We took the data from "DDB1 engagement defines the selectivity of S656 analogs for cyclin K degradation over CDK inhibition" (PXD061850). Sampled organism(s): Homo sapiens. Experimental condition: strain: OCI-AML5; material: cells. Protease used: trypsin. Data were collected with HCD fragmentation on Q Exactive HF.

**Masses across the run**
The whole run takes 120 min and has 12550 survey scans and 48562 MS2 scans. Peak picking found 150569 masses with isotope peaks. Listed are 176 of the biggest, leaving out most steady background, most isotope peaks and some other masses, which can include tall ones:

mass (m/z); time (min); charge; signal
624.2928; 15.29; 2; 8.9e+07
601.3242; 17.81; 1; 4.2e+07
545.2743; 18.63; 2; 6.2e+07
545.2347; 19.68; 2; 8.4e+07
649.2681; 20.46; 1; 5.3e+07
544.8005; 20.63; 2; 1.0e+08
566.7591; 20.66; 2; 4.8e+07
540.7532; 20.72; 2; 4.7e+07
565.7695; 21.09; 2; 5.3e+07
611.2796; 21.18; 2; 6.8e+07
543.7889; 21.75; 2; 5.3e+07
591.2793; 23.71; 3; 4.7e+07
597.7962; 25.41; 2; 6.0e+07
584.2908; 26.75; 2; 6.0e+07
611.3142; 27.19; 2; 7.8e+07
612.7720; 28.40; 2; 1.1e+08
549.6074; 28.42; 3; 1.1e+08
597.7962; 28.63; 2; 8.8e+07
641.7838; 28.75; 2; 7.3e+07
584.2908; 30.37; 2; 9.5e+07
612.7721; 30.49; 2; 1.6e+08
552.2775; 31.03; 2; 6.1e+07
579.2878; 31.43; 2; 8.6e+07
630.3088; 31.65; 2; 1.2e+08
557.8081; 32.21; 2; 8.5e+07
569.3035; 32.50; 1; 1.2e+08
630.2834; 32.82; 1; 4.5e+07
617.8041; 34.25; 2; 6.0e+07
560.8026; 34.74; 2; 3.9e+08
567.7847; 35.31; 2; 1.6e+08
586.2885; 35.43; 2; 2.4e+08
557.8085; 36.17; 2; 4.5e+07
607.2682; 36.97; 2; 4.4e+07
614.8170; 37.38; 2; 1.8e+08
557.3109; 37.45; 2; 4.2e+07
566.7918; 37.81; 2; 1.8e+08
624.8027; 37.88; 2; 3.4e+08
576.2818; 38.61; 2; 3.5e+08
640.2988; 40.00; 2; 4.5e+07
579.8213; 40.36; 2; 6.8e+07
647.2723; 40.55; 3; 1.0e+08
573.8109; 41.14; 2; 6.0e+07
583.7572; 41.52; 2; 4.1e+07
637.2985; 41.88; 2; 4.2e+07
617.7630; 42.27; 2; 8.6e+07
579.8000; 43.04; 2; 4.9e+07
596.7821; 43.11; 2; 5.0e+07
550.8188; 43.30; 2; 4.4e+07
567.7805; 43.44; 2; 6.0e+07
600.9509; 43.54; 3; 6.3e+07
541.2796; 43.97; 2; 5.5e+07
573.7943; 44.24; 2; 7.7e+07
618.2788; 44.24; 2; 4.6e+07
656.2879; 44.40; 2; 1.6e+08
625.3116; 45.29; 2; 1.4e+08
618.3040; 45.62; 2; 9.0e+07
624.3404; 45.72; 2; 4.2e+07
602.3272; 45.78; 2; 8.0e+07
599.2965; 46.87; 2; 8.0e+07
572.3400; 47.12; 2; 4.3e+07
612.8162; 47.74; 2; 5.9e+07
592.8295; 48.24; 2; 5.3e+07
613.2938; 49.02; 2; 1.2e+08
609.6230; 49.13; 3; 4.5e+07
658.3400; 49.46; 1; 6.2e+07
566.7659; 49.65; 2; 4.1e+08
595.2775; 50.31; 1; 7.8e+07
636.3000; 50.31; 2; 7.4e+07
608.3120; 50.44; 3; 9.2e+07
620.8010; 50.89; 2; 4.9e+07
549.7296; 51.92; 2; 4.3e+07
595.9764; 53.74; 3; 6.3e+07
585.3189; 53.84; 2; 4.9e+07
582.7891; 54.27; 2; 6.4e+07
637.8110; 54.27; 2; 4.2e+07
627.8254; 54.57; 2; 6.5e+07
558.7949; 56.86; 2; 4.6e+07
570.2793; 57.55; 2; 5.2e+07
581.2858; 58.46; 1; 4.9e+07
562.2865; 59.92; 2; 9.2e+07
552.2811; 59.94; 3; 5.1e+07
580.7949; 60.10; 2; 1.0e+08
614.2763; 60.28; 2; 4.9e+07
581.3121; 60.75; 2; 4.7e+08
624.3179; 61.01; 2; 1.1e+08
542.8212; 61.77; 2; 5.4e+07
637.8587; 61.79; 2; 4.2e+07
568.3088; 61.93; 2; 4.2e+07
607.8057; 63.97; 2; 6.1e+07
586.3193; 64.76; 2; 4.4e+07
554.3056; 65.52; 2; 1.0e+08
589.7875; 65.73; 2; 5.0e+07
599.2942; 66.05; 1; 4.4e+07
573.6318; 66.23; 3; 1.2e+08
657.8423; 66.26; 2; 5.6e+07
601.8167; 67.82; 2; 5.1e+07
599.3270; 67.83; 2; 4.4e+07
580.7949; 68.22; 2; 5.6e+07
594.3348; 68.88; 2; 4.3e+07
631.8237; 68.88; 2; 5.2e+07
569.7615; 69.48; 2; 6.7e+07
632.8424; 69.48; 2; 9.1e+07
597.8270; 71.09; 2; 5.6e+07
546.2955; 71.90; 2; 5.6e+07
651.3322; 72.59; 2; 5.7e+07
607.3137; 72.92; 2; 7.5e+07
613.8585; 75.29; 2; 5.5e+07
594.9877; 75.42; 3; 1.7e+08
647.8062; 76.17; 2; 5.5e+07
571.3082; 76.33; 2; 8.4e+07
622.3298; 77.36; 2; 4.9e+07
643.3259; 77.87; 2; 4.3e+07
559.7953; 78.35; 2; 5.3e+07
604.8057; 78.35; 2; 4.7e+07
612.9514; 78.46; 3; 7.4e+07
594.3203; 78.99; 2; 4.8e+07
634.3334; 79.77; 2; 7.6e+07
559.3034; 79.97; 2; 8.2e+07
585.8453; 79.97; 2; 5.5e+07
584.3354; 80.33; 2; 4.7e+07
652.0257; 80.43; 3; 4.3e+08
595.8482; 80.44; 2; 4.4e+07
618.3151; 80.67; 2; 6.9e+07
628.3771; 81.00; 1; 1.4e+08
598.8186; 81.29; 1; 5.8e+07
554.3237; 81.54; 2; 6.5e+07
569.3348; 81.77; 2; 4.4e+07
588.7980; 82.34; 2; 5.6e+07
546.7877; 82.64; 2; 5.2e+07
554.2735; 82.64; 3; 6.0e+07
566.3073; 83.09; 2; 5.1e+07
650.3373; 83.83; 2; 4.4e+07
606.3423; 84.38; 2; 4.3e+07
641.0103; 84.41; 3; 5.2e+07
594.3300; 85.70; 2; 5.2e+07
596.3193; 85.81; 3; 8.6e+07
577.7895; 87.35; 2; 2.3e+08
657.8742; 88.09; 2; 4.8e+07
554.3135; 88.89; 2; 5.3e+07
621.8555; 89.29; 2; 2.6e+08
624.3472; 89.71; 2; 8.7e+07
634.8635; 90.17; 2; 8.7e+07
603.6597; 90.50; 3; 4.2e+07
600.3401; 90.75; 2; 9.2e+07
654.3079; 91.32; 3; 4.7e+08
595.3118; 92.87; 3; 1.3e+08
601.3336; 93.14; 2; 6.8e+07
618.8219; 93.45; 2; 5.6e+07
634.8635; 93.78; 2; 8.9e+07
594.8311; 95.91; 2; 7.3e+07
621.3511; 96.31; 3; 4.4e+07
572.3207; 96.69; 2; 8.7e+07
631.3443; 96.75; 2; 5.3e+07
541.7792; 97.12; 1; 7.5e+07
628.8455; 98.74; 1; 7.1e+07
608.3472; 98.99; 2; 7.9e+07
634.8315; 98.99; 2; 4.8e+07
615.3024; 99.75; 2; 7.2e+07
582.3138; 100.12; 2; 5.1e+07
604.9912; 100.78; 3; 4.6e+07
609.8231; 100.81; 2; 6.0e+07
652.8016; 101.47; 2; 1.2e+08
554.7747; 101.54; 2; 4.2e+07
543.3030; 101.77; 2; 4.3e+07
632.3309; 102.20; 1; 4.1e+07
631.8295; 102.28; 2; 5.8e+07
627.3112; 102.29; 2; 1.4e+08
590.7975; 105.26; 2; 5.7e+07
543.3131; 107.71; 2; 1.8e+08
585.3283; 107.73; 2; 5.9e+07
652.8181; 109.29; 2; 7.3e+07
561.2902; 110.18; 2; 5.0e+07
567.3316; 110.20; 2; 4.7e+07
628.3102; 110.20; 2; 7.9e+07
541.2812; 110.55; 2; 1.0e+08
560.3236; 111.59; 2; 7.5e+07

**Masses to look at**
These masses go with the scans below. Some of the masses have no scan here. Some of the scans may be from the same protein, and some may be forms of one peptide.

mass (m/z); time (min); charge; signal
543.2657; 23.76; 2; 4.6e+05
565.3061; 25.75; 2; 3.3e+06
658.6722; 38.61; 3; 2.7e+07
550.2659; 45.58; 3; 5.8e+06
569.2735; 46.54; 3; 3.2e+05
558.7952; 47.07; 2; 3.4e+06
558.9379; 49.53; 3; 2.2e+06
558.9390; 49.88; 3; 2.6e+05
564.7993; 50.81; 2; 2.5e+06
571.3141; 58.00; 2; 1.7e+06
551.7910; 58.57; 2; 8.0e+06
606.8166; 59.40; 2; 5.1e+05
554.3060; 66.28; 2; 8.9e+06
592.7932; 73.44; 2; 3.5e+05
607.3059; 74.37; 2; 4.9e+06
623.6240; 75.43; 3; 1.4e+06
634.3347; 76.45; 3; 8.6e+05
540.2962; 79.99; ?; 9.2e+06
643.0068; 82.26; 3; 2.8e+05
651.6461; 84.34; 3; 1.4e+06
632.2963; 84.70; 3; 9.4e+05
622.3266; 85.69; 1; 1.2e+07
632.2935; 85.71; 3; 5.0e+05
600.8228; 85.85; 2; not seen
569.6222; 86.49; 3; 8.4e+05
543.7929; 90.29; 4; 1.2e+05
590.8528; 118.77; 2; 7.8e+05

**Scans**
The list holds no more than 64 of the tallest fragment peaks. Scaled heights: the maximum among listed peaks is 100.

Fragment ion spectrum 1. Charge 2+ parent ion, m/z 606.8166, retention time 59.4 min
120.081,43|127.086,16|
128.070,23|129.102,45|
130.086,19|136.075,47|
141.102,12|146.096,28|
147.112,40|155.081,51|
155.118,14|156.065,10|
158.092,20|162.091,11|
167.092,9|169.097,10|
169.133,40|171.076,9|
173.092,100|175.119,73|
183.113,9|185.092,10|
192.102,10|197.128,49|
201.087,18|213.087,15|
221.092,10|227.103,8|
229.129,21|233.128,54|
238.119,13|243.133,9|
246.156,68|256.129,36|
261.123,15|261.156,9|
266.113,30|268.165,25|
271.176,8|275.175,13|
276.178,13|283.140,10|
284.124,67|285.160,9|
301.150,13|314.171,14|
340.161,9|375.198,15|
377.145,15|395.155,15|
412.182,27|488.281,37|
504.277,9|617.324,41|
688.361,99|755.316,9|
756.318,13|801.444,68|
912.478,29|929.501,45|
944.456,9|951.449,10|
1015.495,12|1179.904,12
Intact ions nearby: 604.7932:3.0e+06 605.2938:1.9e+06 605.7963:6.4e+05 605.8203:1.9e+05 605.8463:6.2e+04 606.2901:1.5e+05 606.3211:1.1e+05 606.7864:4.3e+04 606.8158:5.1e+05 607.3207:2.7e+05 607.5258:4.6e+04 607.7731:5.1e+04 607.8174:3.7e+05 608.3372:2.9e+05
Candidate: (+26.02)-EQQLAEIEAR (very likely, 90%)
From: BOS complex subunit NOMO1 (NOMO1, Q15155) (or a close relative)
Matched peaks:
175.119,y1 +R
246.156,y2 +A
375.198,y3 +E
488.281,y4 +I
617.324,y5 +E
688.361,y6 +A
801.444,y7 +L
929.501,y8 +Q
156.065,b1 +(+26.02)-E
284.124,b2 +Q
412.182,b3 +Q
158.092,y1-NH3
229.129,y2-NH3
912.478,y8-NH3
266.113,b2-H2O
395.155,b3-NH3
128.070,a1
256.129,a2
173.092,int(AE-CO)
201.087,int(AE)
243.133,int(EI)
314.171,int(LAE)

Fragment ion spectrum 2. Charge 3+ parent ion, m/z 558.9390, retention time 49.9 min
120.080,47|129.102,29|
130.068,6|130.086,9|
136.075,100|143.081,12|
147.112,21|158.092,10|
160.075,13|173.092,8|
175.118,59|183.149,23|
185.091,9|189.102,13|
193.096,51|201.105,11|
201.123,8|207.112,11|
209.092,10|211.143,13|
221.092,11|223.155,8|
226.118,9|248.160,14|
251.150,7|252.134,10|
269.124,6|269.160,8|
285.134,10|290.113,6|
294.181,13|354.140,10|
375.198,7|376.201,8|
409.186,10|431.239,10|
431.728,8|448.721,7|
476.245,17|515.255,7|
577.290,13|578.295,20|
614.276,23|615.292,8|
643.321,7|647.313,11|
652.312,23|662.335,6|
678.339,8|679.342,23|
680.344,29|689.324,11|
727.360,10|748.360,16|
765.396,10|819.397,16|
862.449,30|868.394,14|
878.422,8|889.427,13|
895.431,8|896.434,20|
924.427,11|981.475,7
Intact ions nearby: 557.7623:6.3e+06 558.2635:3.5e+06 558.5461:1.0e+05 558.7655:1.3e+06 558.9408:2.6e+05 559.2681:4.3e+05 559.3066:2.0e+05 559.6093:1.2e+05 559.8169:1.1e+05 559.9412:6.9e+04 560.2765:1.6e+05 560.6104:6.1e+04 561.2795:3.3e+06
Candidate: (+26.02)-NKTEDLEATSEHFK (very likely, 85%)
From: Vesicle-associated membrane protein 8 (VAMP8, Q9BV40)
Matched peaks:
147.112,y1 +K
294.181,y2 +F
431.239,y3 +H
647.313,y5 +SE
748.360,y6 +T
819.397,y7 +A
269.160,b2 +(+26.02)-NK
614.276,b5 +TED
727.360,b6 +L
129.102,y1-H2O
130.086,y1-NH3
251.150,b2-H2O
252.134,b2-NH3
354.140,int(SEH)
120.080,imm F

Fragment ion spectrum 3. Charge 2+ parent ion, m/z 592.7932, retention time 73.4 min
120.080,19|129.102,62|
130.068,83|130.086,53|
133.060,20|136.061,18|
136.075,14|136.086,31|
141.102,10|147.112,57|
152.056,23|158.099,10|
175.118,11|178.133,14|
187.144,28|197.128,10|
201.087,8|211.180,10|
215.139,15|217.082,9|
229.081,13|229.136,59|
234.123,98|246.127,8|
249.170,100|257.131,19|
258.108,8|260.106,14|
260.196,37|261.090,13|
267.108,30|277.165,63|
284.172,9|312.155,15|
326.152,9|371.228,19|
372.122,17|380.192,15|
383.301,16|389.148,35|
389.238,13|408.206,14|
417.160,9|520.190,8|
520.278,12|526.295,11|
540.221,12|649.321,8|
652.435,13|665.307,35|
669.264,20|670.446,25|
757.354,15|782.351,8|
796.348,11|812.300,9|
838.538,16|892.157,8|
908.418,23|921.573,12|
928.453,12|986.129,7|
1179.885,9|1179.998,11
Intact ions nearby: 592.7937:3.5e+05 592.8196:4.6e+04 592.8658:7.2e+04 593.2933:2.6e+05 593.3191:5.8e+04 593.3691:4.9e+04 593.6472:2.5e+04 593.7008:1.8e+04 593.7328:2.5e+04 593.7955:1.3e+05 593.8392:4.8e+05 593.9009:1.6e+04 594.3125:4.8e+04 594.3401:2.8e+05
Candidate: (+26.02)-VMC(+57.02)IEHEIK (very likely, 85%)
From: Signal transducer and activator of transcription 1-alpha/beta (STAT1, P42224)
Matched peaks:
147.112,y1 +K
260.196,y2 +I
389.238,y3 +E
526.295,y4 +H
928.453,y7 +C(+57.02)IE
257.131,b2 +(+26.02)-VM
417.160,b3 +C(+57.02)
796.348,b6 +IEH
129.102,y1-H2O
130.086,y1-NH3
371.228,y3-H2O
229.136,a2
380.192,int(IEH)
540.221,int(C(+57.02)IEH)

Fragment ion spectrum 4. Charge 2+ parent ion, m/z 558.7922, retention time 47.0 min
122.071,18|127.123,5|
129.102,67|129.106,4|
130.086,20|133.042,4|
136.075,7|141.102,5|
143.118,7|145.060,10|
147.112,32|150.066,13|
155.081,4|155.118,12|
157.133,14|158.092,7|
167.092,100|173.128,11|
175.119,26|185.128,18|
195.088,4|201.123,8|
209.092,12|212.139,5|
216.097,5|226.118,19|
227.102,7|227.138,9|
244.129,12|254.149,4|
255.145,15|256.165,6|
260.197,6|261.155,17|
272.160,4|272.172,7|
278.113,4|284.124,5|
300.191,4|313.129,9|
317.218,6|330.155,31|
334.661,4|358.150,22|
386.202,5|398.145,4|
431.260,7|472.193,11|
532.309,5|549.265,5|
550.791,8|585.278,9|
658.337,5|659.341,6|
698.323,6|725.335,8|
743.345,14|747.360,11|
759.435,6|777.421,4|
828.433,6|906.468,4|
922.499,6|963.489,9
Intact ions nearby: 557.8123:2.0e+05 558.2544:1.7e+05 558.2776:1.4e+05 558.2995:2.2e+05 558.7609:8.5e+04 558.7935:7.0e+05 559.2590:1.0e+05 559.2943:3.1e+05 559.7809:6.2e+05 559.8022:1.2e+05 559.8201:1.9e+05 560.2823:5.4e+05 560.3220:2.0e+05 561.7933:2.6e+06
Candidate: (+57.02)-HYGGLTGLNK (toss-up, 55%) or H(+57.02)YGGLTGLNK (long shot, 30%)
These differ only in where the modification sits.
From: Phosphoglycerate mutase 1 (PGAM1, P18669) (or a close relative)
Matched peaks, taking the likeliest candidate:
147.112,y1 +K
261.155,y2 +N
431.260,y4 +GL
532.309,y5 +T
759.435,y8 +GGL
922.499,y9 +Y
195.088,b1 +(+57.02)-H
358.150,b2 +Y
472.193,b4 +GG
585.278,b5 +L
743.345,b7 +TG
129.102,y1-H2O
130.086,y1-NH3
244.129,y2-NH3
334.661,b6-H2O 2+
725.335,b7-H2O
167.092,a1
330.155,a2
254.149,int(GLT-H2O)
272.160,int(GLT)
278.113,int(YGG)
386.202,int(TGLN)
136.075,imm Y

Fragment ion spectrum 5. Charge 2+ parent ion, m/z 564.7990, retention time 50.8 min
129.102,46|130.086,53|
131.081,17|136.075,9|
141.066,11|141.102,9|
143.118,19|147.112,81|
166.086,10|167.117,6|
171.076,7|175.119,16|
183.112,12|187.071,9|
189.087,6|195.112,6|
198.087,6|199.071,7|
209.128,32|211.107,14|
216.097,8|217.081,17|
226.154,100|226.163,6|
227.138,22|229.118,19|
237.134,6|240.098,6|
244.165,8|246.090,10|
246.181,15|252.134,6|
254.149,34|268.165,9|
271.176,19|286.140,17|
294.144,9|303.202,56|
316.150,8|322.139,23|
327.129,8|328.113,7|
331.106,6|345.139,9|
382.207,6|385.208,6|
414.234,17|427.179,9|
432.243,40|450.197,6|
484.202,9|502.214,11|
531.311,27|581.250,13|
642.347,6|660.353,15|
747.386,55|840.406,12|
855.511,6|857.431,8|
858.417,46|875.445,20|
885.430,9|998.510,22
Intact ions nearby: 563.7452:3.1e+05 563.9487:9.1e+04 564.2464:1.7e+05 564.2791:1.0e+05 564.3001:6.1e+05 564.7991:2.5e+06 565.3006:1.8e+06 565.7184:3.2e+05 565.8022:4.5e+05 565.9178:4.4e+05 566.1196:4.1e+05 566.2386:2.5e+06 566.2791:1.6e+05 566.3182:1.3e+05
Candidate: (+26.02)-NLQSEVEGVK (very likely, 90%)
From: Vesicle-associated membrane protein 8 (VAMP8, Q9BV40)
Matched peaks:
147.112,y1 +K
246.181,y2 +V
303.202,y3 +G
432.243,y4 +E
531.311,y5 +V
660.353,y6 +E
747.386,y7 +S
875.445,y8 +Q
141.066,b1 +(+26.02)-N
254.149,b2 +L
382.207,b3 +Q
129.102,y1-H2O
130.086,y1-NH3
414.234,y4-H2O
642.347,y6-H2O
857.431,y8-H2O
858.417,y8-NH3
581.250,b5-NH3
226.154,a2
187.071,int(EG)
189.087,int(SE-CO)
198.087,int(QS-H2O)
199.071,int(SE-H2O)
211.107,int(EV-H2O)
216.097,int(QS)
217.081,int(SE)
229.118,int(EV)
286.140,int(VEG)
316.150,int(SEV)
327.129,int(QSE-H2O)
345.139,int(QSE)
385.208,int(VEGV)

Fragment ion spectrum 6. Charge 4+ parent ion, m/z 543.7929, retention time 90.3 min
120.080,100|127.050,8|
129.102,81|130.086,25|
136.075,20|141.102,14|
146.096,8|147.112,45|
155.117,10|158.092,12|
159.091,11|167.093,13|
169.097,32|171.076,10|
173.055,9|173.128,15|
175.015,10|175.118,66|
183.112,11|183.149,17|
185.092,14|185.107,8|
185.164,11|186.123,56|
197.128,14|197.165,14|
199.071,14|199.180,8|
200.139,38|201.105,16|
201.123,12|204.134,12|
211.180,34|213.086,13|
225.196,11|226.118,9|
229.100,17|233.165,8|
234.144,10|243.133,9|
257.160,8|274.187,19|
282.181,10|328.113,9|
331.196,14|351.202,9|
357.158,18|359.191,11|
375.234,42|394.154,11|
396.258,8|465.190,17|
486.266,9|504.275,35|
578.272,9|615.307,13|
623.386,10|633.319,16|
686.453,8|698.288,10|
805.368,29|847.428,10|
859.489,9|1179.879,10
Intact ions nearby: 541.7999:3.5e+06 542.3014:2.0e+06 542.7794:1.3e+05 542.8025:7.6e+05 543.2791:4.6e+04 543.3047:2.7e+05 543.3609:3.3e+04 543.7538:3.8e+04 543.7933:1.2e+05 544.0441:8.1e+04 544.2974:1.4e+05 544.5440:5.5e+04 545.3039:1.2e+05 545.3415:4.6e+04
Candidate: (+57.02)-NLKPIKPMQFLGDEETVR (toss-up, 40%)
From: Phosphoglycerate mutase 1 (PGAM1, P18669), if the peptide is right
Matched peaks:
175.118,y1 +R
274.187,y2 +V
375.234,y3 +T
504.275,y4 +E
633.319,y5 +E
805.368,y7 +GD
623.386,b5
158.092,y1-NH3
486.266,y4-H2O
615.307,y5-H2O
257.160,a2
357.158,int(PMQ)
120.080,imm F

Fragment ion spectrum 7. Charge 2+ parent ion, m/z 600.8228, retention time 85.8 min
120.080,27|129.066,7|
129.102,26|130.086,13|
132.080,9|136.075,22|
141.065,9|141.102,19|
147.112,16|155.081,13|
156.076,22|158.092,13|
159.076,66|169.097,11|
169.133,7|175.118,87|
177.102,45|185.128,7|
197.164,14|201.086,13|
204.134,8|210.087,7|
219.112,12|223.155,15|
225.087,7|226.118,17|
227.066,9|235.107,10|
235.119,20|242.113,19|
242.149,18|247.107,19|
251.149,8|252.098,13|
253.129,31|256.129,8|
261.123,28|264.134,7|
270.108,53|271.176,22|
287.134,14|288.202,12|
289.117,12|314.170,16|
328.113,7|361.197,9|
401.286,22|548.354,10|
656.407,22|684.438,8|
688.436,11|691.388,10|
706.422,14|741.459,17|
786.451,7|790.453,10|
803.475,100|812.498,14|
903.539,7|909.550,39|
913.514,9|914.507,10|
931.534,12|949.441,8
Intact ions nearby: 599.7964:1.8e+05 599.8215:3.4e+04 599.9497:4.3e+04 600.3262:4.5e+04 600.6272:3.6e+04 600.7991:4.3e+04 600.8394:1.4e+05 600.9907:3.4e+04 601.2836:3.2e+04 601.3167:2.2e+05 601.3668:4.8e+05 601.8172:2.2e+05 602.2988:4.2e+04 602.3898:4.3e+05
Candidate: (+26.02)-DQQPGTFLLR (very likely, 85%)
From: Signal transducer and activator of transcription 1-alpha/beta (STAT1, P42224)
Matched peaks:
175.118,y1 +R
288.202,y2 +L
401.286,y3 +L
548.354,y4 +F
706.422,y6 +GT
803.475,y7 +P
931.534,y8 +Q
270.108,b2 +(+26.02)-DQ
158.092,y1-NH3
271.176,y2-NH3
786.451,y7-NH3
914.507,y8-NH3
252.098,b2-H2O
242.113,a2
256.129,int(PGT)
120.080,imm F

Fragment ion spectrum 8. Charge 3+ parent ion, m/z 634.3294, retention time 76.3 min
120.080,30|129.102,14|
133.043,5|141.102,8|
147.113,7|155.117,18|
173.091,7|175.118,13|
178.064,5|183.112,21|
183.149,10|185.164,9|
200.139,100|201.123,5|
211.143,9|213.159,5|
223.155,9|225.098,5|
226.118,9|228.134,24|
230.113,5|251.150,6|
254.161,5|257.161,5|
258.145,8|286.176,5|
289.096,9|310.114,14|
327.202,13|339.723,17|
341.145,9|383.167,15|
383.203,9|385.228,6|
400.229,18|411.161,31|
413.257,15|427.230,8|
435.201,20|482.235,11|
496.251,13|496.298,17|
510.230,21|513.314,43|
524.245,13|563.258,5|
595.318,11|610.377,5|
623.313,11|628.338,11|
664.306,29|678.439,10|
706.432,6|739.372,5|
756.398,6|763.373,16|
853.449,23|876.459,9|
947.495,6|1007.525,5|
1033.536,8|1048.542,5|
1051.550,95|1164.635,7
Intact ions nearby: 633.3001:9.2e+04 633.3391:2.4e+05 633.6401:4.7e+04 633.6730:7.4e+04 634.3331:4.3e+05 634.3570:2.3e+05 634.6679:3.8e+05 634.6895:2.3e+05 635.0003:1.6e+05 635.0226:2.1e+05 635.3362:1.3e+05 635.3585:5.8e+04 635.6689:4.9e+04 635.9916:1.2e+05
Candidate: NLVTGDHIPTPQDLPQR (very likely, 90%)
From: Alpha-endosulfine (ENSA, O43768)
Matched peaks:
175.118,y1 +R
400.229,y3 +PQ
513.314,y4 +L
257.161,y4 2+
628.338,y5 +D
756.398,y6 +Q
853.449,y7 +P
427.230,y7 2+
1051.550,y9 +PT
1164.635,y10 +I
228.134,b2 +NL
327.202,b3 +V
947.495,b9
1048.542,b10 +T
383.203,y3-NH3
739.372,y6-NH3
1033.536,y9-H2O
200.139,a2
183.112,int(VT-H2O)
183.149,int(IP-CO)
185.164,int(LV-CO)
201.123,int(VT)
211.143,int(IP)
213.159,int(LV)
223.155,int(HI-CO)
226.118,int(PQ)
251.150,int(HI)
258.145,int(VTG)
310.114,int(GDH)
341.145,int(PQD)
411.161,int(TGDH)
Another precursor seems to contribute: RPNKPLFTALVTQC(+57.02)QK (3+), giving y1 147.113, b2 254.161, y3 435.201, b4 496.298, y4 563.258, y5 664.306, b6 706.432, y6 763.373, y7 876.459

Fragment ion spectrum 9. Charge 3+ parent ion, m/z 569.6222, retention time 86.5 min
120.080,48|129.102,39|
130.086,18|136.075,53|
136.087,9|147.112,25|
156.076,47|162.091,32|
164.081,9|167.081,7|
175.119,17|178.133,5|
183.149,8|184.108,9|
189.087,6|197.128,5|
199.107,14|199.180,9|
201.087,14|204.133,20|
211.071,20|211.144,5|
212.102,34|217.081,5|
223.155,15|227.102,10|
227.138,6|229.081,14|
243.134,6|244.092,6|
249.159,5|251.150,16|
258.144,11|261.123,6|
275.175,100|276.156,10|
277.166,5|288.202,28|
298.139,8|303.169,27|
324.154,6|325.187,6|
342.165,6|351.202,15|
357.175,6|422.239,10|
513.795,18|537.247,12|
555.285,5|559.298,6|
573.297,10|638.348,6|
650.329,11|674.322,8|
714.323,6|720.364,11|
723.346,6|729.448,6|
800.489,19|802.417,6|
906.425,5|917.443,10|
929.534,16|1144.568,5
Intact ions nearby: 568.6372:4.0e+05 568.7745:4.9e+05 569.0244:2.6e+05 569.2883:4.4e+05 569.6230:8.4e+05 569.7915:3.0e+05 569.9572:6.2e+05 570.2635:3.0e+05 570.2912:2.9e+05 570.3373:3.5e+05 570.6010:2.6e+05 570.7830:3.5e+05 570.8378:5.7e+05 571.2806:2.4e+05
Candidate: (+26.02)-YLYPNIDKDHAFGK (very likely, 85%)
From: Signal transducer and activator of transcription 1-alpha/beta (STAT1, P42224)
Matched peaks:
147.112,y1 +K
204.133,y2 +G
351.202,y3 +F
422.239,y4 +A
559.298,y5 +H
674.322,y6 +D
802.417,y7 +K
917.443,y8 +D
1144.568,y10 +NI
303.169,b2 +(+26.02)-YL
129.102,y1-H2O
130.086,y1-NH3
162.091,a1
275.175,a2
184.108,int(PN-CO)
212.102,int(PN)
261.123,int(YP)
325.187,int(PNI)
120.080,imm F
136.075,imm Y

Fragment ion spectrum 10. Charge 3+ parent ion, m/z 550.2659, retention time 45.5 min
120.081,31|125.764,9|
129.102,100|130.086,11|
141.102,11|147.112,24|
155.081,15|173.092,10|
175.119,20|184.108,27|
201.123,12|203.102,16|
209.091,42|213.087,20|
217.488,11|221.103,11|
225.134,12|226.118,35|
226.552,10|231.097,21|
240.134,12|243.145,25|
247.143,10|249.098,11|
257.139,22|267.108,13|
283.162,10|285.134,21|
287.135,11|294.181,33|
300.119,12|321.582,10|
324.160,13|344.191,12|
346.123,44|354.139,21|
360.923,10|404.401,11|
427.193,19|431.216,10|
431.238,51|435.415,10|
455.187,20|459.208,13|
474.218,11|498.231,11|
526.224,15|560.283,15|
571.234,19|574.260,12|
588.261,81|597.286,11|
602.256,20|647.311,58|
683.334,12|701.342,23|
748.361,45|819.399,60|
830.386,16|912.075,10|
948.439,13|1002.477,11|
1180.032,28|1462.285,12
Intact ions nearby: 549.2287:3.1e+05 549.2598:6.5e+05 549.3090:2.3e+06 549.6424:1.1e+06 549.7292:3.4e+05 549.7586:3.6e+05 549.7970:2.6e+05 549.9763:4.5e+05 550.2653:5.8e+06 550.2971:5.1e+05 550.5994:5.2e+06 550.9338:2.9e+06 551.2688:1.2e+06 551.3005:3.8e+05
Against scan 2, this peptide measures about 26.02 Da lighter. Recurring here: scan 2's y1, y2, y3, y5, y6 and y7. Shifted by that mass: scan 2's b2 to 243.145, b5 to 588.261, b6 to 701.342.
Candidate: NKTEDLEATSEHFK (near certain, 99%)
From: Vesicle-associated membrane protein 8 (VAMP8, Q9BV40)
Matched peaks:
147.112,y1 +K
294.181,y2 +F
431.238,y3 +H
560.283,y4 +E
647.311,y5 +S
324.160,y5 2+
748.361,y6 +T
819.399,y7 +A
948.439,y8 +E
243.145,b2 +NK
344.191,b3 +T
588.261,b5 +ED
701.342,b6 +L
830.386,b7 +E
1002.477,b9 +AT
129.102,y1-H2O
130.086,y1-NH3
225.134,b2-H2O
226.118,b2-NH3
571.234,b5-NH3
683.334,b6-H2O
155.081,int(AT-H2O)
173.092,int(AT)
203.102,int(TE-CO)
213.087,int(TE-H2O)
231.097,int(TE)
249.098,int(EH-H2O)
257.139,int(HF-CO)
267.108,int(EH)
285.134,int(HF)
346.123,int(TED)
354.139,int(SEH)
455.187,int(TSEH)
459.208,int(TEDL)
474.218,int(KTED)
120.081,imm F

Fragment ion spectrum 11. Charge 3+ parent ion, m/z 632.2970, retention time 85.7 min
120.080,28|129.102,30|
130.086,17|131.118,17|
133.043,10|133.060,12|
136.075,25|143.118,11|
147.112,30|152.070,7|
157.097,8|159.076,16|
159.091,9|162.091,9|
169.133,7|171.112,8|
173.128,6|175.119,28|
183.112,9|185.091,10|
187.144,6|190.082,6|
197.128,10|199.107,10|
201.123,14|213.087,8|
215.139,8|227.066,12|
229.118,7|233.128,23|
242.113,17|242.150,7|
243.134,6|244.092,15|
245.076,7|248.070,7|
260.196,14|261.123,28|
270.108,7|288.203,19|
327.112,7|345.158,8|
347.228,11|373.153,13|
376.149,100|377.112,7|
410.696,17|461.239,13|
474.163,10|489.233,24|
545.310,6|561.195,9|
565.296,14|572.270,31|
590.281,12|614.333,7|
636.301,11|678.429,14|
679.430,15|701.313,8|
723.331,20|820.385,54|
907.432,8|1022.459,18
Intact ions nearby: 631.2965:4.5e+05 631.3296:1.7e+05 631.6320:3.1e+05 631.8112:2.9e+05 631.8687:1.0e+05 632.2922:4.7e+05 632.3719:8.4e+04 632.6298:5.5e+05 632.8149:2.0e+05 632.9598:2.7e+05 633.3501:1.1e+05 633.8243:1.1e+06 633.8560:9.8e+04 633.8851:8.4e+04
Candidate: (+26.02)-YADLTEDQLPSC(+57.02)ESLK (very likely, 90%)
From: Phosphoglycerate mutase 1 (PGAM1, P18669)
Matched peaks:
147.112,y1 +K
260.196,y2 +L
347.228,y3 +S
636.301,y5 +C(+57.02)E
723.331,y6 +S
820.385,y7 +P
410.696,y7 2+
261.123,b2 +(+26.02)-YA
376.149,b3 +D
489.233,b4 +L
590.281,b5 +T
129.102,y1-H2O
130.086,y1-NH3
572.270,b5-H2O
701.313,b6-H2O
162.091,a1
233.128,a2
461.239,a4
157.097,int(PS-CO)
173.128,int(SL-CO)
183.112,int(SL-H2O)
185.091,int(PS)
187.144,int(LT-CO)
197.128,int(LT-H2O)
201.123,int(SL)
215.139,int(LT)
227.066,int(ED-H2O)
229.118,int(DL)
242.150,int(QL)
244.092,int(DQ)
245.076,int(ED)
248.070,int(SC(+57.02))
377.112,int(SC(+57.02)E)
474.163,int(PSC(+57.02)E)
561.195,int(PSC(+57.02)ES)
133.043,imm C(cam)
136.075,imm Y

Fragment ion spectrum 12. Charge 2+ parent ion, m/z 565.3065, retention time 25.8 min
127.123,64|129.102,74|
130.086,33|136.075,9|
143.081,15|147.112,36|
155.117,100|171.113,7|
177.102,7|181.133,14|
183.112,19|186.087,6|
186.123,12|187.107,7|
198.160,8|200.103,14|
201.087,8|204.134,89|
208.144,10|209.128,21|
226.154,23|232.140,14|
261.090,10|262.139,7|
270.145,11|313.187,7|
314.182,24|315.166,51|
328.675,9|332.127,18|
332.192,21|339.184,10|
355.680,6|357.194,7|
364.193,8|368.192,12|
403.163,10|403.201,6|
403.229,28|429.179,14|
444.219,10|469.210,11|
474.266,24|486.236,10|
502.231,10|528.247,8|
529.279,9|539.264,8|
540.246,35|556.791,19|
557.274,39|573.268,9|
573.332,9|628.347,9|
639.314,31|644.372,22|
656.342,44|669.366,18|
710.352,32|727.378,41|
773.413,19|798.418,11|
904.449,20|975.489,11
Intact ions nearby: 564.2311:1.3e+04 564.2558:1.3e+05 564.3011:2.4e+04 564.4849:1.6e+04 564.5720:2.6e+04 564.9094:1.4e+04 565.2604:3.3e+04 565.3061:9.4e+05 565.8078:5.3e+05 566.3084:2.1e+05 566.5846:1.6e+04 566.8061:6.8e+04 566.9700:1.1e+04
Candidate: (+26.02)-KAMEAVAAQGK (very likely, 90%)
From: Phosphoglycerate mutase 1 (PGAM1, P18669) (or a close relative)
Matched peaks:
147.112,y1 +K
204.134,y2 +G
332.192,y3 +Q
403.229,y4 +A
474.266,y5 +A
573.332,y6 +V
644.372,y7 +A
773.413,y8 +E
904.449,y9 +M
975.489,y10 +A
155.117,b1 +(+26.02)-K
226.154,b2 +A
357.194,b3 +M
486.236,b4 +E
557.274,b5 +A
656.342,b6 +V
328.675,b6 2+
727.378,b7 +A
364.193,b7 2+
798.418,b8 +A
129.102,y1-H2O
130.086,y1-NH3
186.123,y2-H2O
187.107,y2-NH3
314.182,y3-H2O
315.166,y3-NH3
444.219,y9-NH3 2+
208.144,b2-H2O
209.128,b2-NH3
339.184,b3-H2O
469.210,b4-NH3
539.264,b5-H2O
540.246,b5-NH3
639.314,b6-NH3
710.352,b7-NH3
355.680,b7-NH3 2+
127.123,a1
198.160,a2
529.279,a5
628.347,a6
556.791,precursor-NH3 2+
143.081,int(AA)
171.113,int(AV)
186.087,int(QG)
200.103,int(AQ)
201.087,int(EA)
261.090,int(ME)
313.187,int(AVAA)
332.127,int(AME)
403.163,int(AMEA)

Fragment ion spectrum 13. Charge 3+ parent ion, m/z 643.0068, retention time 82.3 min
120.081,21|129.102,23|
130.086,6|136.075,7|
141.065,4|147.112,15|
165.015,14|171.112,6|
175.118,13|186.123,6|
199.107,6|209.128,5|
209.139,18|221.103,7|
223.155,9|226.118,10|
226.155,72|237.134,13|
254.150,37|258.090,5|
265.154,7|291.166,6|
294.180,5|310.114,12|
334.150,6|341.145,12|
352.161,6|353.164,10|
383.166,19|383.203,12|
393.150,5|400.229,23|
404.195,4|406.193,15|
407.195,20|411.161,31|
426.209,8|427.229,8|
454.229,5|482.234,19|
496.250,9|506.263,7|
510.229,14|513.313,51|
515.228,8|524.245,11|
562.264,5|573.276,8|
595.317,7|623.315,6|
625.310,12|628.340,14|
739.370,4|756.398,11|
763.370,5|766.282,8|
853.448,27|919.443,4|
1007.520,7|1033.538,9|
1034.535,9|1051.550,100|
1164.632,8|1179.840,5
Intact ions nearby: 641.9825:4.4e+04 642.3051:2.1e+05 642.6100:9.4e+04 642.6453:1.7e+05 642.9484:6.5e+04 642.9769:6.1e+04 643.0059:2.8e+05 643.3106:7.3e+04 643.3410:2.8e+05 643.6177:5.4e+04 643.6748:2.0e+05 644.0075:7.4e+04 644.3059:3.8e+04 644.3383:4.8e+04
Compared with scan 8, the neutral mass is about 26.03 Da heavier. The peaks in common include that scan's y3, y4, y5, y6, y7, y7 2+, y9 and y10.
Candidate: (+26.02)-NLVTGDHIPTPQDLPQR (very likely, 90%)
From: Alpha-endosulfine (ENSA, O43768)
Matched peaks:
175.118,y1 +R
400.229,y3 +PQ
513.313,y4 +L
628.340,y5 +D
756.398,y6 +Q
853.448,y7 +P
427.229,y7 2+
1051.550,y9 +PT
1164.632,y10 +I
141.065,b1 +(+26.02)-N
254.150,b2 +L
763.370,b7
383.203,y3-NH3
739.370,y6-NH3
1033.538,y9-H2O
226.155,a2
171.112,int(PT-CO)
199.107,int(PT)
226.118,int(PQ)
310.114,int(GDH)
341.145,int(PQD)
411.161,int(TGDH)
454.229,int(PQDL)
1034.535,y9-H2O 13C

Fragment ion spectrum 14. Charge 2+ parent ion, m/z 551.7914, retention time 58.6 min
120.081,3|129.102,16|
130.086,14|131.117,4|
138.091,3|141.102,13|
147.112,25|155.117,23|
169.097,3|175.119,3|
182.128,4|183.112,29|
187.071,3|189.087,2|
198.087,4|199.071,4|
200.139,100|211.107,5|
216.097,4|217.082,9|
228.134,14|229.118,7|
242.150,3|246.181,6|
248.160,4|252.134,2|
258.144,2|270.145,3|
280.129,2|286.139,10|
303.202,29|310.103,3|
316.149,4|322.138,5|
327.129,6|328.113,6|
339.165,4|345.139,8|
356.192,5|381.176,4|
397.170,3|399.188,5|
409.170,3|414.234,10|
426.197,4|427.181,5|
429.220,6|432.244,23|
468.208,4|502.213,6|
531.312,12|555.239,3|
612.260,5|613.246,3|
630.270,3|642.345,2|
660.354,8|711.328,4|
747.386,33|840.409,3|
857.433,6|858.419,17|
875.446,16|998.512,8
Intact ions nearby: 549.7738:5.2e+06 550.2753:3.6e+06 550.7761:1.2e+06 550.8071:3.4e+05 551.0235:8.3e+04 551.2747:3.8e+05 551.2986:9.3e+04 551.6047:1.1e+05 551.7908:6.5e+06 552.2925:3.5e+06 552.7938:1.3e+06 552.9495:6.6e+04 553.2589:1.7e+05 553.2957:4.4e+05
Against scan 5, this peptide measures about 26.02 Da lighter. Recurring here: scan 5's y1, y2, y3, y4, y5, y6, y7 and y8. Moved by the same mass: that scan's b2 to 228.134, b3 to 356.192.
Candidate: NLQSEVEGVK (near certain, 99%)
From: Vesicle-associated membrane protein 8 (VAMP8, Q9BV40)
Matched peaks:
147.112,y1 +K
246.181,y2 +V
303.202,y3 +G
432.244,y4 +E
531.312,y5 +V
660.354,y6 +E
747.386,y7 +S
875.446,y8 +Q
228.134,b2 +NL
356.192,b3 +Q
129.102,y1-H2O
130.086,y1-NH3
414.234,y4-H2O
642.345,y6-H2O
857.433,y8-H2O
858.419,y8-NH3
429.220,y8-H2O 2+
211.107,b2-NH3
339.165,b3-NH3
426.197,b4-NH3
555.239,b5-NH3
200.139,a2
187.071,int(EG)
189.087,int(SE-CO)
198.087,int(QS-H2O)
199.071,int(SE-H2O)
216.097,int(QS)
217.082,int(SE)
229.118,int(EV)
242.150,int(LQ)
286.139,int(VEG)
316.149,int(SEV)
327.129,int(QSE-H2O)
345.139,int(QSE)

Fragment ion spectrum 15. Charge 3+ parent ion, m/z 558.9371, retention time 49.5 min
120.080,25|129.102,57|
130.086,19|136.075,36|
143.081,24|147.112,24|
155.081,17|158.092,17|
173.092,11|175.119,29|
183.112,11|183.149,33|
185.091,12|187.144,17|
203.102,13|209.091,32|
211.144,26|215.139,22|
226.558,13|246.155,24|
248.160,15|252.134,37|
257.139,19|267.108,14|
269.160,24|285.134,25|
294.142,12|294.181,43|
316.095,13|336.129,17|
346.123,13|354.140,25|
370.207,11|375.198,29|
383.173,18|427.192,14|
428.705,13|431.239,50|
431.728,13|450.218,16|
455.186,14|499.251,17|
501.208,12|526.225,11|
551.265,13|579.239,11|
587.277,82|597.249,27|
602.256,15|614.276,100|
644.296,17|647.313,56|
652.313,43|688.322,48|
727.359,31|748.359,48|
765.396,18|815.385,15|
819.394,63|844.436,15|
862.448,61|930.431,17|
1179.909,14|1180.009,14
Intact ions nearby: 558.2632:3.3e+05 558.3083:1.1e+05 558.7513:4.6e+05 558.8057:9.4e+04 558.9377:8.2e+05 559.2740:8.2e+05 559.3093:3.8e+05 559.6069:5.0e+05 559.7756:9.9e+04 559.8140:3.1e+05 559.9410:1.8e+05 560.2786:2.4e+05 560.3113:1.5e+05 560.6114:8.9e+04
The same precursor as scan 2 and at about the same time. Recurring here: scan 2's b5, b6, y1, y2, y3, y5, y6 and y7.
Candidate: (+26.02)-NKTEDLEATSEHFK (very likely, 85%)
From: Vesicle-associated membrane protein 8 (VAMP8, Q9BV40)
Matched peaks:
147.112,y1 +K
294.181,y2 +F
431.239,y3 +H
647.313,y5 +SE
748.359,y6 +T
819.394,y7 +A
269.160,b2 +(+26.02)-NK
370.207,b3 +T
499.251,b4 +E
614.276,b5 +D
727.359,b6 +L
428.705,b7 2+ +E
129.102,y1-H2O
130.086,y1-NH3
930.431,y8-H2O
644.296,y11-H2O 2+
252.134,b2-NH3
597.249,b5-NH3
336.129,int(SEH-H2O)
346.123,int(TED)
354.140,int(SEH)
455.186,int(TSEH)
501.208,int(SEHF)
120.080,imm F

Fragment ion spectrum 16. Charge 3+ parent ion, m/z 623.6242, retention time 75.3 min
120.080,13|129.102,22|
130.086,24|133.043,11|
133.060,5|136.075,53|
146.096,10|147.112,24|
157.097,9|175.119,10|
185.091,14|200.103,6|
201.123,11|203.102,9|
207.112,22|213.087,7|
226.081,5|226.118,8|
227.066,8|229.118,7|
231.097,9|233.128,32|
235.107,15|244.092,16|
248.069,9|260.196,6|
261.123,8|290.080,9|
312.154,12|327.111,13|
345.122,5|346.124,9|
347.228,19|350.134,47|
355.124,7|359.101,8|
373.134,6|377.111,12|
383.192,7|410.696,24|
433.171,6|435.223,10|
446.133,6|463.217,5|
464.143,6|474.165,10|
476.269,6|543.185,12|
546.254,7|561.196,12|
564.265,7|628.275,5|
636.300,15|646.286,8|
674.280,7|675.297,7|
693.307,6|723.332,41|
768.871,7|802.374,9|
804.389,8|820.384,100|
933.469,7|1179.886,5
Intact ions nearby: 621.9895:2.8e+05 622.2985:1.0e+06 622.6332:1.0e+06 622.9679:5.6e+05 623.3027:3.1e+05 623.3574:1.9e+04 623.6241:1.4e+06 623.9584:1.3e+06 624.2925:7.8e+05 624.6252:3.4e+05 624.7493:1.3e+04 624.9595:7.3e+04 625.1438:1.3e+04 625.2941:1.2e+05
Against scan 11, this peptide measures about 26.02 Da lighter. Shared peaks include scan 11's y1, y2, y3, y5, y6, y7 and y7 2+. Moved by the same mass: scan 11's b2 to 235.107, b3 to 350.134, b4 to 463.217, b5 to 564.265.
Candidate: YADLTEDQLPSC(+57.02)ESLK (near certain, 99%)
From: Phosphoglycerate mutase 1 (PGAM1, P18669)
Matched peaks:
147.112,y1 +K
260.196,y2 +L
347.228,y3 +S
476.269,y4 +E
636.300,y5 +C(+57.02)
723.332,y6 +S
820.384,y7 +P
410.696,y7 2+
933.469,y8 +L
235.107,b2 +YA
350.134,b3 +D
463.217,b4 +L
564.265,b5 +T
693.307,b6 +E
129.102,y1-H2O
130.086,y1-NH3
802.374,y7-H2O
546.254,b5-H2O
675.297,b6-H2O
207.112,a2
435.223,a4
157.097,int(PS-CO)
185.091,int(PS)
201.123,int(SL)
203.102,int(TE-CO)
213.087,int(TE-H2O)
229.118,int(DL)
231.097,int(TE)
244.092,int(DQ)
248.069,int(SC(+57.02))
290.080,int(C(+57.02)E)
327.111,int(PSC(+57.02)-H2O)
345.122,int(PSC(+57.02))
346.124,int(TED)
355.124,int(EDQ-H2O)
359.101,int(SC(+57.02)E-H2O)
373.134,int(EDQ)
377.111,int(SC(+57.02)E)
464.143,int(SC(+57.02)ES)
474.165,int(PSC(+57.02)E)
561.196,int(PSC(+57.02)ES)
674.280,int(PSC(+57.02)ESL)
133.043,imm C(cam)
136.075,imm Y

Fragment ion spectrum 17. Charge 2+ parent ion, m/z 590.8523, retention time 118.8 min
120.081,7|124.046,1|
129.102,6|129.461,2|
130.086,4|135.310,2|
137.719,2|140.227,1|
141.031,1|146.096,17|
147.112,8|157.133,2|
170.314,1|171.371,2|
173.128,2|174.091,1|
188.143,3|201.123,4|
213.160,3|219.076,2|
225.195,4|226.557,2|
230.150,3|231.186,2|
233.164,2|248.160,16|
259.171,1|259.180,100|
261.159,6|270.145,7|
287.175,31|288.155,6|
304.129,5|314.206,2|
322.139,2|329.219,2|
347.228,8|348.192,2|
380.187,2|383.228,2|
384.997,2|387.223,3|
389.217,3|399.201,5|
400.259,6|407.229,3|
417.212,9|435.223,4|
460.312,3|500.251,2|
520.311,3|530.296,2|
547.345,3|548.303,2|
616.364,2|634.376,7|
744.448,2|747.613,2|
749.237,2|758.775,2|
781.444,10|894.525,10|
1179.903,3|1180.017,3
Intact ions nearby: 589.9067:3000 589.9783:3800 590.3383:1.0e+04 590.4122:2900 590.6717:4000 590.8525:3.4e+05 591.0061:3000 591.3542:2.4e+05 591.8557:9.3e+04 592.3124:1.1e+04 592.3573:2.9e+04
Candidate: (+26.02)-FLLFSSLVTK (very likely, 85%)
From: BOS complex subunit NOMO1 (NOMO1, Q15155) (or a close relative)
Matched peaks:
147.112,y1 +K
248.160,y2 +T
347.228,y3 +V
460.312,y4 +L
547.345,y5 +S
634.376,y6 +S
781.444,y7 +F
894.525,y8 +L
174.091,b1 +(+26.02)-F
287.175,b2 +L
400.259,b3 +L
129.102,y1-H2O
130.086,y1-NH3
230.150,y2-H2O
329.219,y3-H2O
616.364,y6-H2O
146.096,a1
259.180,a2
173.128,int(SL-CO)
201.123,int(SL)
213.160,int(LV)
233.164,int(LF-CO)
261.159,int(LF)
270.145,int(SSL-H2O)
288.155,int(SSL)
304.129,int(FSS-H2O)
314.206,int(LVT)
322.139,int(FSS)
348.192,int(LFS)
387.223,int(SSLV)
435.223,int(LFSS)
120.081,imm F

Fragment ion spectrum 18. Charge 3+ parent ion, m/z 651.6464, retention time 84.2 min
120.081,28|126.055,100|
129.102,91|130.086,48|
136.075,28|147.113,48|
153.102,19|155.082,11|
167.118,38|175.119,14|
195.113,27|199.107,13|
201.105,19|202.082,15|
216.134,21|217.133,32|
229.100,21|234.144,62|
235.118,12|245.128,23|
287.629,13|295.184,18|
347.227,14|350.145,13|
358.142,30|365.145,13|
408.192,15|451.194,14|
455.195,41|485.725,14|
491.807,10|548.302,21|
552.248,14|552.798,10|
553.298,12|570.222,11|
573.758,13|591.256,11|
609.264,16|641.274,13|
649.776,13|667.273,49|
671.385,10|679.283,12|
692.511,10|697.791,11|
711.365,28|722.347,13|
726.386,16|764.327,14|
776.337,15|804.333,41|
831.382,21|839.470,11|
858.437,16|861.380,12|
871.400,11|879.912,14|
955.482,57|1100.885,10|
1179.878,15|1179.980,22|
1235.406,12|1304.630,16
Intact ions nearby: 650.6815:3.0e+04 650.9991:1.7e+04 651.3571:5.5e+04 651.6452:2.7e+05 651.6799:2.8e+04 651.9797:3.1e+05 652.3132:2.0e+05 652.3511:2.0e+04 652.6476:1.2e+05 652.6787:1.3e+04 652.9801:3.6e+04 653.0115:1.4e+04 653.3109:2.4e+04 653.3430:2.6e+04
Candidate: PPPPMEPDHPFYSNISK (near certain, 99%)
From: Phosphoglycerate mutase 1 (PGAM1, P18669) (or a close relative)
Matched peaks:
147.113,y1 +K
234.144,y2 +S
347.227,y3 +I
548.302,y5 +SN
711.365,y6 +Y
858.437,y7 +F
955.482,y8 +P
1304.630,y11 +PDH
831.382,y14 2+ +PME
879.912,y15 2+ +P
195.113,b2 +PP
861.380,b8
129.102,y1-H2O
130.086,y1-NH3
216.134,y2-H2O
871.400,y15-NH3 2+
167.118,a2
350.145,int(PDH)
358.142,int(PME)
365.145,int(YSN)
408.192,int(PFY)
455.195,int(PPME)
552.248,int(PPPME)
570.222,int(PMEPD)
609.264,int(PFYSN)
667.273,int(PPMEPD)
722.347,int(PFYSNI)
120.081,imm F
136.075,imm Y

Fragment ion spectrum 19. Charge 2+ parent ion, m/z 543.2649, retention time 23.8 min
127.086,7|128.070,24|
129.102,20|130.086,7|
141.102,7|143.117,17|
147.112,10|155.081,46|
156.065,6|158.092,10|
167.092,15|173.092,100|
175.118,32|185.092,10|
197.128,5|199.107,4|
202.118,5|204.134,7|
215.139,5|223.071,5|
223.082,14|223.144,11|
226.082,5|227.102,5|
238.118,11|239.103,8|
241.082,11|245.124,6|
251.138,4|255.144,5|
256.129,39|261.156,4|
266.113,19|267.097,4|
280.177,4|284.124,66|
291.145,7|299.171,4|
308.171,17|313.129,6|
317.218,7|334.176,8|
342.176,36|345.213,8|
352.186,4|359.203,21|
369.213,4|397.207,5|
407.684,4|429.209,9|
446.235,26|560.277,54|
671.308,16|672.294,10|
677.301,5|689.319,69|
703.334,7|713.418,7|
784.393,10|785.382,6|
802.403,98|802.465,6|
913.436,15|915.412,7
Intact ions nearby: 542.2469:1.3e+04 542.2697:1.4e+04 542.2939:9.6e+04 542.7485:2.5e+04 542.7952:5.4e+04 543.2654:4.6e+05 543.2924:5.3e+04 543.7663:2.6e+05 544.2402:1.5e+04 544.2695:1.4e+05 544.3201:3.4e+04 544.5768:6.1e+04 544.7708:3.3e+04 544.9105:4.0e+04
Candidate: (+26.02)-EQLENSPSR (very likely, 90%)
From: Cyclin-T1 (CCNT1, O60563)
Matched peaks:
175.118,y1 +R
359.203,y3 +PS
446.235,y4 +S
560.277,y5 +N
689.319,y6 +E
802.403,y7 +L
156.065,b1 +(+26.02)-E
284.124,b2 +Q
397.207,b3 +L
158.092,y1-NH3
245.124,y2-NH3
342.176,y3-NH3
429.209,y4-NH3
671.308,y6-H2O
672.294,y6-NH3
784.393,y7-H2O
785.382,y7-NH3
913.436,y8-NH3
266.113,b2-H2O
267.097,b2-NH3
128.070,a1
256.129,a2
369.213,a3
185.092,int(SP)

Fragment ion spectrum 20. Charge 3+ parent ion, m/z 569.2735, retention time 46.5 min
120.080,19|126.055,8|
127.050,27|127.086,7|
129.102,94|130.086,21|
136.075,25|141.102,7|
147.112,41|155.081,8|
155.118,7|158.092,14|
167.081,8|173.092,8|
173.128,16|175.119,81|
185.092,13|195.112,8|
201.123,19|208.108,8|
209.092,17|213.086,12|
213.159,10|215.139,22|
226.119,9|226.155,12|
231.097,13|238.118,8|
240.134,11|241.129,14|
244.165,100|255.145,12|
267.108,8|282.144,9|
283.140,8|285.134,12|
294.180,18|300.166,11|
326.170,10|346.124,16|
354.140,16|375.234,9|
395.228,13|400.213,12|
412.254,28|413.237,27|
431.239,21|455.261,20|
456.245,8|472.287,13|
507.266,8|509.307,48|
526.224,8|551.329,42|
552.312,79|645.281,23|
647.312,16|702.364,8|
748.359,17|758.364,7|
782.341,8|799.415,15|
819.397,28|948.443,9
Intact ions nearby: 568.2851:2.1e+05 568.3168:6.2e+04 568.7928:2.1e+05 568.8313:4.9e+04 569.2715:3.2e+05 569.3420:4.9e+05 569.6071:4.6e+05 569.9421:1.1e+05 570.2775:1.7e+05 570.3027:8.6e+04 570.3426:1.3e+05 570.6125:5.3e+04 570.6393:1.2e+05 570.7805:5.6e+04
Compared with scan 10, this peptide measures about 57.02 Da heavier. Shared peaks include that scan's y1, y2, y3, y5, y6, y7 and y8. Shifted by that mass: that scan's b2 to 300.166, b5 to 645.281, b6 to 758.364.
Candidate: (+57.02)-NKTEDLEATSEHFK (likely, 65%) or NK(+57.02)TEDLEATSEHFK (long shot, 5%)
These differ only in where the modification sits.
From: Vesicle-associated membrane protein 8 (VAMP8, Q9BV40), if the peptide is right
Matched peaks, taking the likeliest candidate:
147.112,y1 +K
294.180,y2 +F
431.239,y3 +H
647.312,y5 +SE
748.359,y6 +T
819.397,y7 +A
948.443,y8 +E
300.166,b2 +(+57.02)-NK
645.281,b5 +TED
758.364,b6 +L
129.102,y1-H2O
130.086,y1-NH3
283.140,b2-NH3
120.080,imm F

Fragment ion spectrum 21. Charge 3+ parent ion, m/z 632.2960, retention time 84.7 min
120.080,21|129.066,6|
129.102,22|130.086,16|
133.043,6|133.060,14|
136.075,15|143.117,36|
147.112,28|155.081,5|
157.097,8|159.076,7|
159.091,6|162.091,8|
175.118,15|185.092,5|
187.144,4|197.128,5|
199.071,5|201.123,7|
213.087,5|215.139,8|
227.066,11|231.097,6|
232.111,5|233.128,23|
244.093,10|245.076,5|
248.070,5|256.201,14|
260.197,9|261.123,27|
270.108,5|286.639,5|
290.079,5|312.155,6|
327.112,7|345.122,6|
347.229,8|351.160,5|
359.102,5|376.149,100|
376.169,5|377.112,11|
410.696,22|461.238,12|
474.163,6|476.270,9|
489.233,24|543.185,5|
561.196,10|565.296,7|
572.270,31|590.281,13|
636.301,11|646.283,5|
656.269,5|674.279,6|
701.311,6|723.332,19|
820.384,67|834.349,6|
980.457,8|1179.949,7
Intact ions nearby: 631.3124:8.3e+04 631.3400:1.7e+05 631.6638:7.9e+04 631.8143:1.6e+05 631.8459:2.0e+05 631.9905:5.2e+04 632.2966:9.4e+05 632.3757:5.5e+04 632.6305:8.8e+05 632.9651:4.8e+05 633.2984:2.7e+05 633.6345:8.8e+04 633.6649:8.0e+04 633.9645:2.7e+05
The same precursor as scan 11. Shared peaks include scan 11's b5, y1, y2, y3, y5, y6, y7 and y7 2+.
Candidate: (+26.02)-YADLTEDQLPSC(+57.02)ESLK (very likely, 85%)
From: Phosphoglycerate mutase 1 (PGAM1, P18669)
Matched peaks:
147.112,y1 +K
260.197,y2 +L
347.229,y3 +S
476.270,y4 +E
636.301,y5 +C(+57.02)
723.332,y6 +S
820.384,y7 +P
410.696,y7 2+
261.123,b2 +(+26.02)-YA
376.149,b3 +D
489.233,b4 +L
590.281,b5 +T
834.349,b7 +ED
129.102,y1-H2O
130.086,y1-NH3
572.270,b5-H2O
701.311,b6-H2O
162.091,a1
233.128,a2
461.238,a4
157.097,int(PS-CO)
185.092,int(PS)
187.144,int(LT-CO)
197.128,int(LT-H2O)
201.123,int(SL)
213.087,int(TE-H2O)
215.139,int(LT)
227.066,int(ED-H2O)
231.097,int(TE)
244.093,int(DQ)
245.076,int(ED)
248.070,int(SC(+57.02))
290.079,int(C(+57.02)E)
327.112,int(PSC(+57.02)-H2O)
345.122,int(PSC(+57.02))
359.102,int(SC(+57.02)E-H2O)
377.112,int(SC(+57.02)E)
474.163,int(PSC(+57.02)E)
561.196,int(PSC(+57.02)ES)
674.279,int(PSC(+57.02)ESL)
133.043,imm C(cam)
136.075,imm Y

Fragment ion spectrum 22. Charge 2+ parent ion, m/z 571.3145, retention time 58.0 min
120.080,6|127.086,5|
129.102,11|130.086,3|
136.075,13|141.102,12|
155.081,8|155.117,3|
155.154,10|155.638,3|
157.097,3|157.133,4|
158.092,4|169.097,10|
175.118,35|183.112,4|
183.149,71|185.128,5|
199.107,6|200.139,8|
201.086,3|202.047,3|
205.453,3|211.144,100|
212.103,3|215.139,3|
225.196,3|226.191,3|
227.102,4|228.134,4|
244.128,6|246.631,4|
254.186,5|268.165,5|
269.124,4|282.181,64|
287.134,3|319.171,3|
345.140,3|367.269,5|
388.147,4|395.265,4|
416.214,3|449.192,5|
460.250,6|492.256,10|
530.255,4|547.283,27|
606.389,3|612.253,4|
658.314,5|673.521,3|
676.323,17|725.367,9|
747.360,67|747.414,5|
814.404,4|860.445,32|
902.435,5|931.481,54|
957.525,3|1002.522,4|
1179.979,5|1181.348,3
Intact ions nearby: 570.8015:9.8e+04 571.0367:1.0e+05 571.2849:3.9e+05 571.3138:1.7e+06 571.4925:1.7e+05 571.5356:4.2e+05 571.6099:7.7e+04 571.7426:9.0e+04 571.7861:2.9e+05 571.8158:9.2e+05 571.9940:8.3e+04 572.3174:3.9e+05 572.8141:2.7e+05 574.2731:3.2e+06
Candidate: (+26.02)-LAAIAESGVER (very likely, 85%)
From: Proteasome subunit beta type-6 (PSMB6, P28072)
Matched peaks:
175.118,y1 +R
460.250,y4 +GVE
547.283,y5 +S
676.323,y6 +E
747.360,y7 +A
860.445,y8 +I
931.481,y9 +A
1002.522,y10 +A
211.144,b2 +(+26.02)-LA
282.181,b3 +A
395.265,b4 +I
158.092,y1-NH3
287.134,y2-NH3
530.255,y5-NH3
658.314,y6-H2O
183.149,a2
254.186,a3
367.269,a4
129.102,int(GV-CO)
157.097,int(GV)
157.133,int(AI-CO)
185.128,int(AI)
201.086,int(AE)
244.128,int(SGV)
345.140,int(AESG)

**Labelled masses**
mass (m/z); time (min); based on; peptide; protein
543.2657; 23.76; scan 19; (+26.02)-EQLENSPSR; CCNT1
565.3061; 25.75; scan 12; (+26.02)-KAMEAVAAQGK; PGAM1 (or a close relative)
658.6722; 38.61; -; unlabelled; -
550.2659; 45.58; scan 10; NKTEDLEATSEHFK; VAMP8
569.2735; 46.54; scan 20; (+57.02)-NKTEDLEATSEHFK (uncertain); VAMP8, if the peptide is right
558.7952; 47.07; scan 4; (+57.02)-HYGGLTGLNK (site uncertain); PGAM1 (or a close relative)
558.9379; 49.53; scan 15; (+26.02)-NKTEDLEATSEHFK; VAMP8
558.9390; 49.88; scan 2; (+26.02)-NKTEDLEATSEHFK; VAMP8
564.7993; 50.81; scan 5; (+26.02)-NLQSEVEGVK; VAMP8
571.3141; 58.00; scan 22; (+26.02)-LAAIAESGVER; PSMB6
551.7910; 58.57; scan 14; NLQSEVEGVK; VAMP8
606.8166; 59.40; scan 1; (+26.02)-EQQLAEIEAR; NOMO1 (or a close relative)
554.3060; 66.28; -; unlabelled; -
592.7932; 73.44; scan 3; (+26.02)-VMC(+57.02)IEHEIK; STAT1
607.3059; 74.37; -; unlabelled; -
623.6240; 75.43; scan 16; YADLTEDQLPSC(+57.02)ESLK; PGAM1
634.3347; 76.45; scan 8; NLVTGDHIPTPQDLPQR; ENSA
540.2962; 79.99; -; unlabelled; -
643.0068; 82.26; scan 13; (+26.02)-NLVTGDHIPTPQDLPQR; ENSA
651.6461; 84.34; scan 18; PPPPMEPDHPFYSNISK; PGAM1 (or a close relative)
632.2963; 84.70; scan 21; (+26.02)-YADLTEDQLPSC(+57.02)ESLK; PGAM1
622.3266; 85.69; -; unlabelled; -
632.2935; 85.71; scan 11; (+26.02)-YADLTEDQLPSC(+57.02)ESLK; PGAM1
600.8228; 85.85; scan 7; (+26.02)-DQQPGTFLLR; STAT1
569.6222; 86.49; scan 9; (+26.02)-YLYPNIDKDHAFGK; STAT1
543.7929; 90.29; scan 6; (+57.02)-NLKPIKPMQFLGDEETVR (only a guess); PGAM1, if the peptide is right
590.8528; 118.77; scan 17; (+26.02)-FLLFSSLVTK; NOMO1 (or a close relative)

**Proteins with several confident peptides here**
- Scans 1 and 17: 2 peptides of BOS complex subunit NOMO1 (NOMO1, Q15155). These scans cover residues 235-244 and 708-717 of its 1222 residues. Each could also come from a close relative.
- Scans 2, 5, 10, 14 and 15: 2 peptides of Vesicle-associated membrane protein 8 (VAMP8, Q9BV40). These scans cover residues 15-24 and 46-59 of its 100 residues. Scan 20 may belong here too.
- Scans 3, 7 and 9: 3 peptides of Signal transducer and activator of transcription 1-alpha/beta (STAT1, P42224). These scans cover residues 153-161, 593-602 and 666-679 of its 750 residues.
- Scans 4, 11, 12, 16, 18 and 21: 4 peptides of Phosphoglycerate mutase 1 (PGAM1, P18669). These scans cover residues 91-100, 122-138, 142-157 and 241-251 of its 254 residues. 3 of the peptides could also come from a close relative. Scan 6 may belong here too.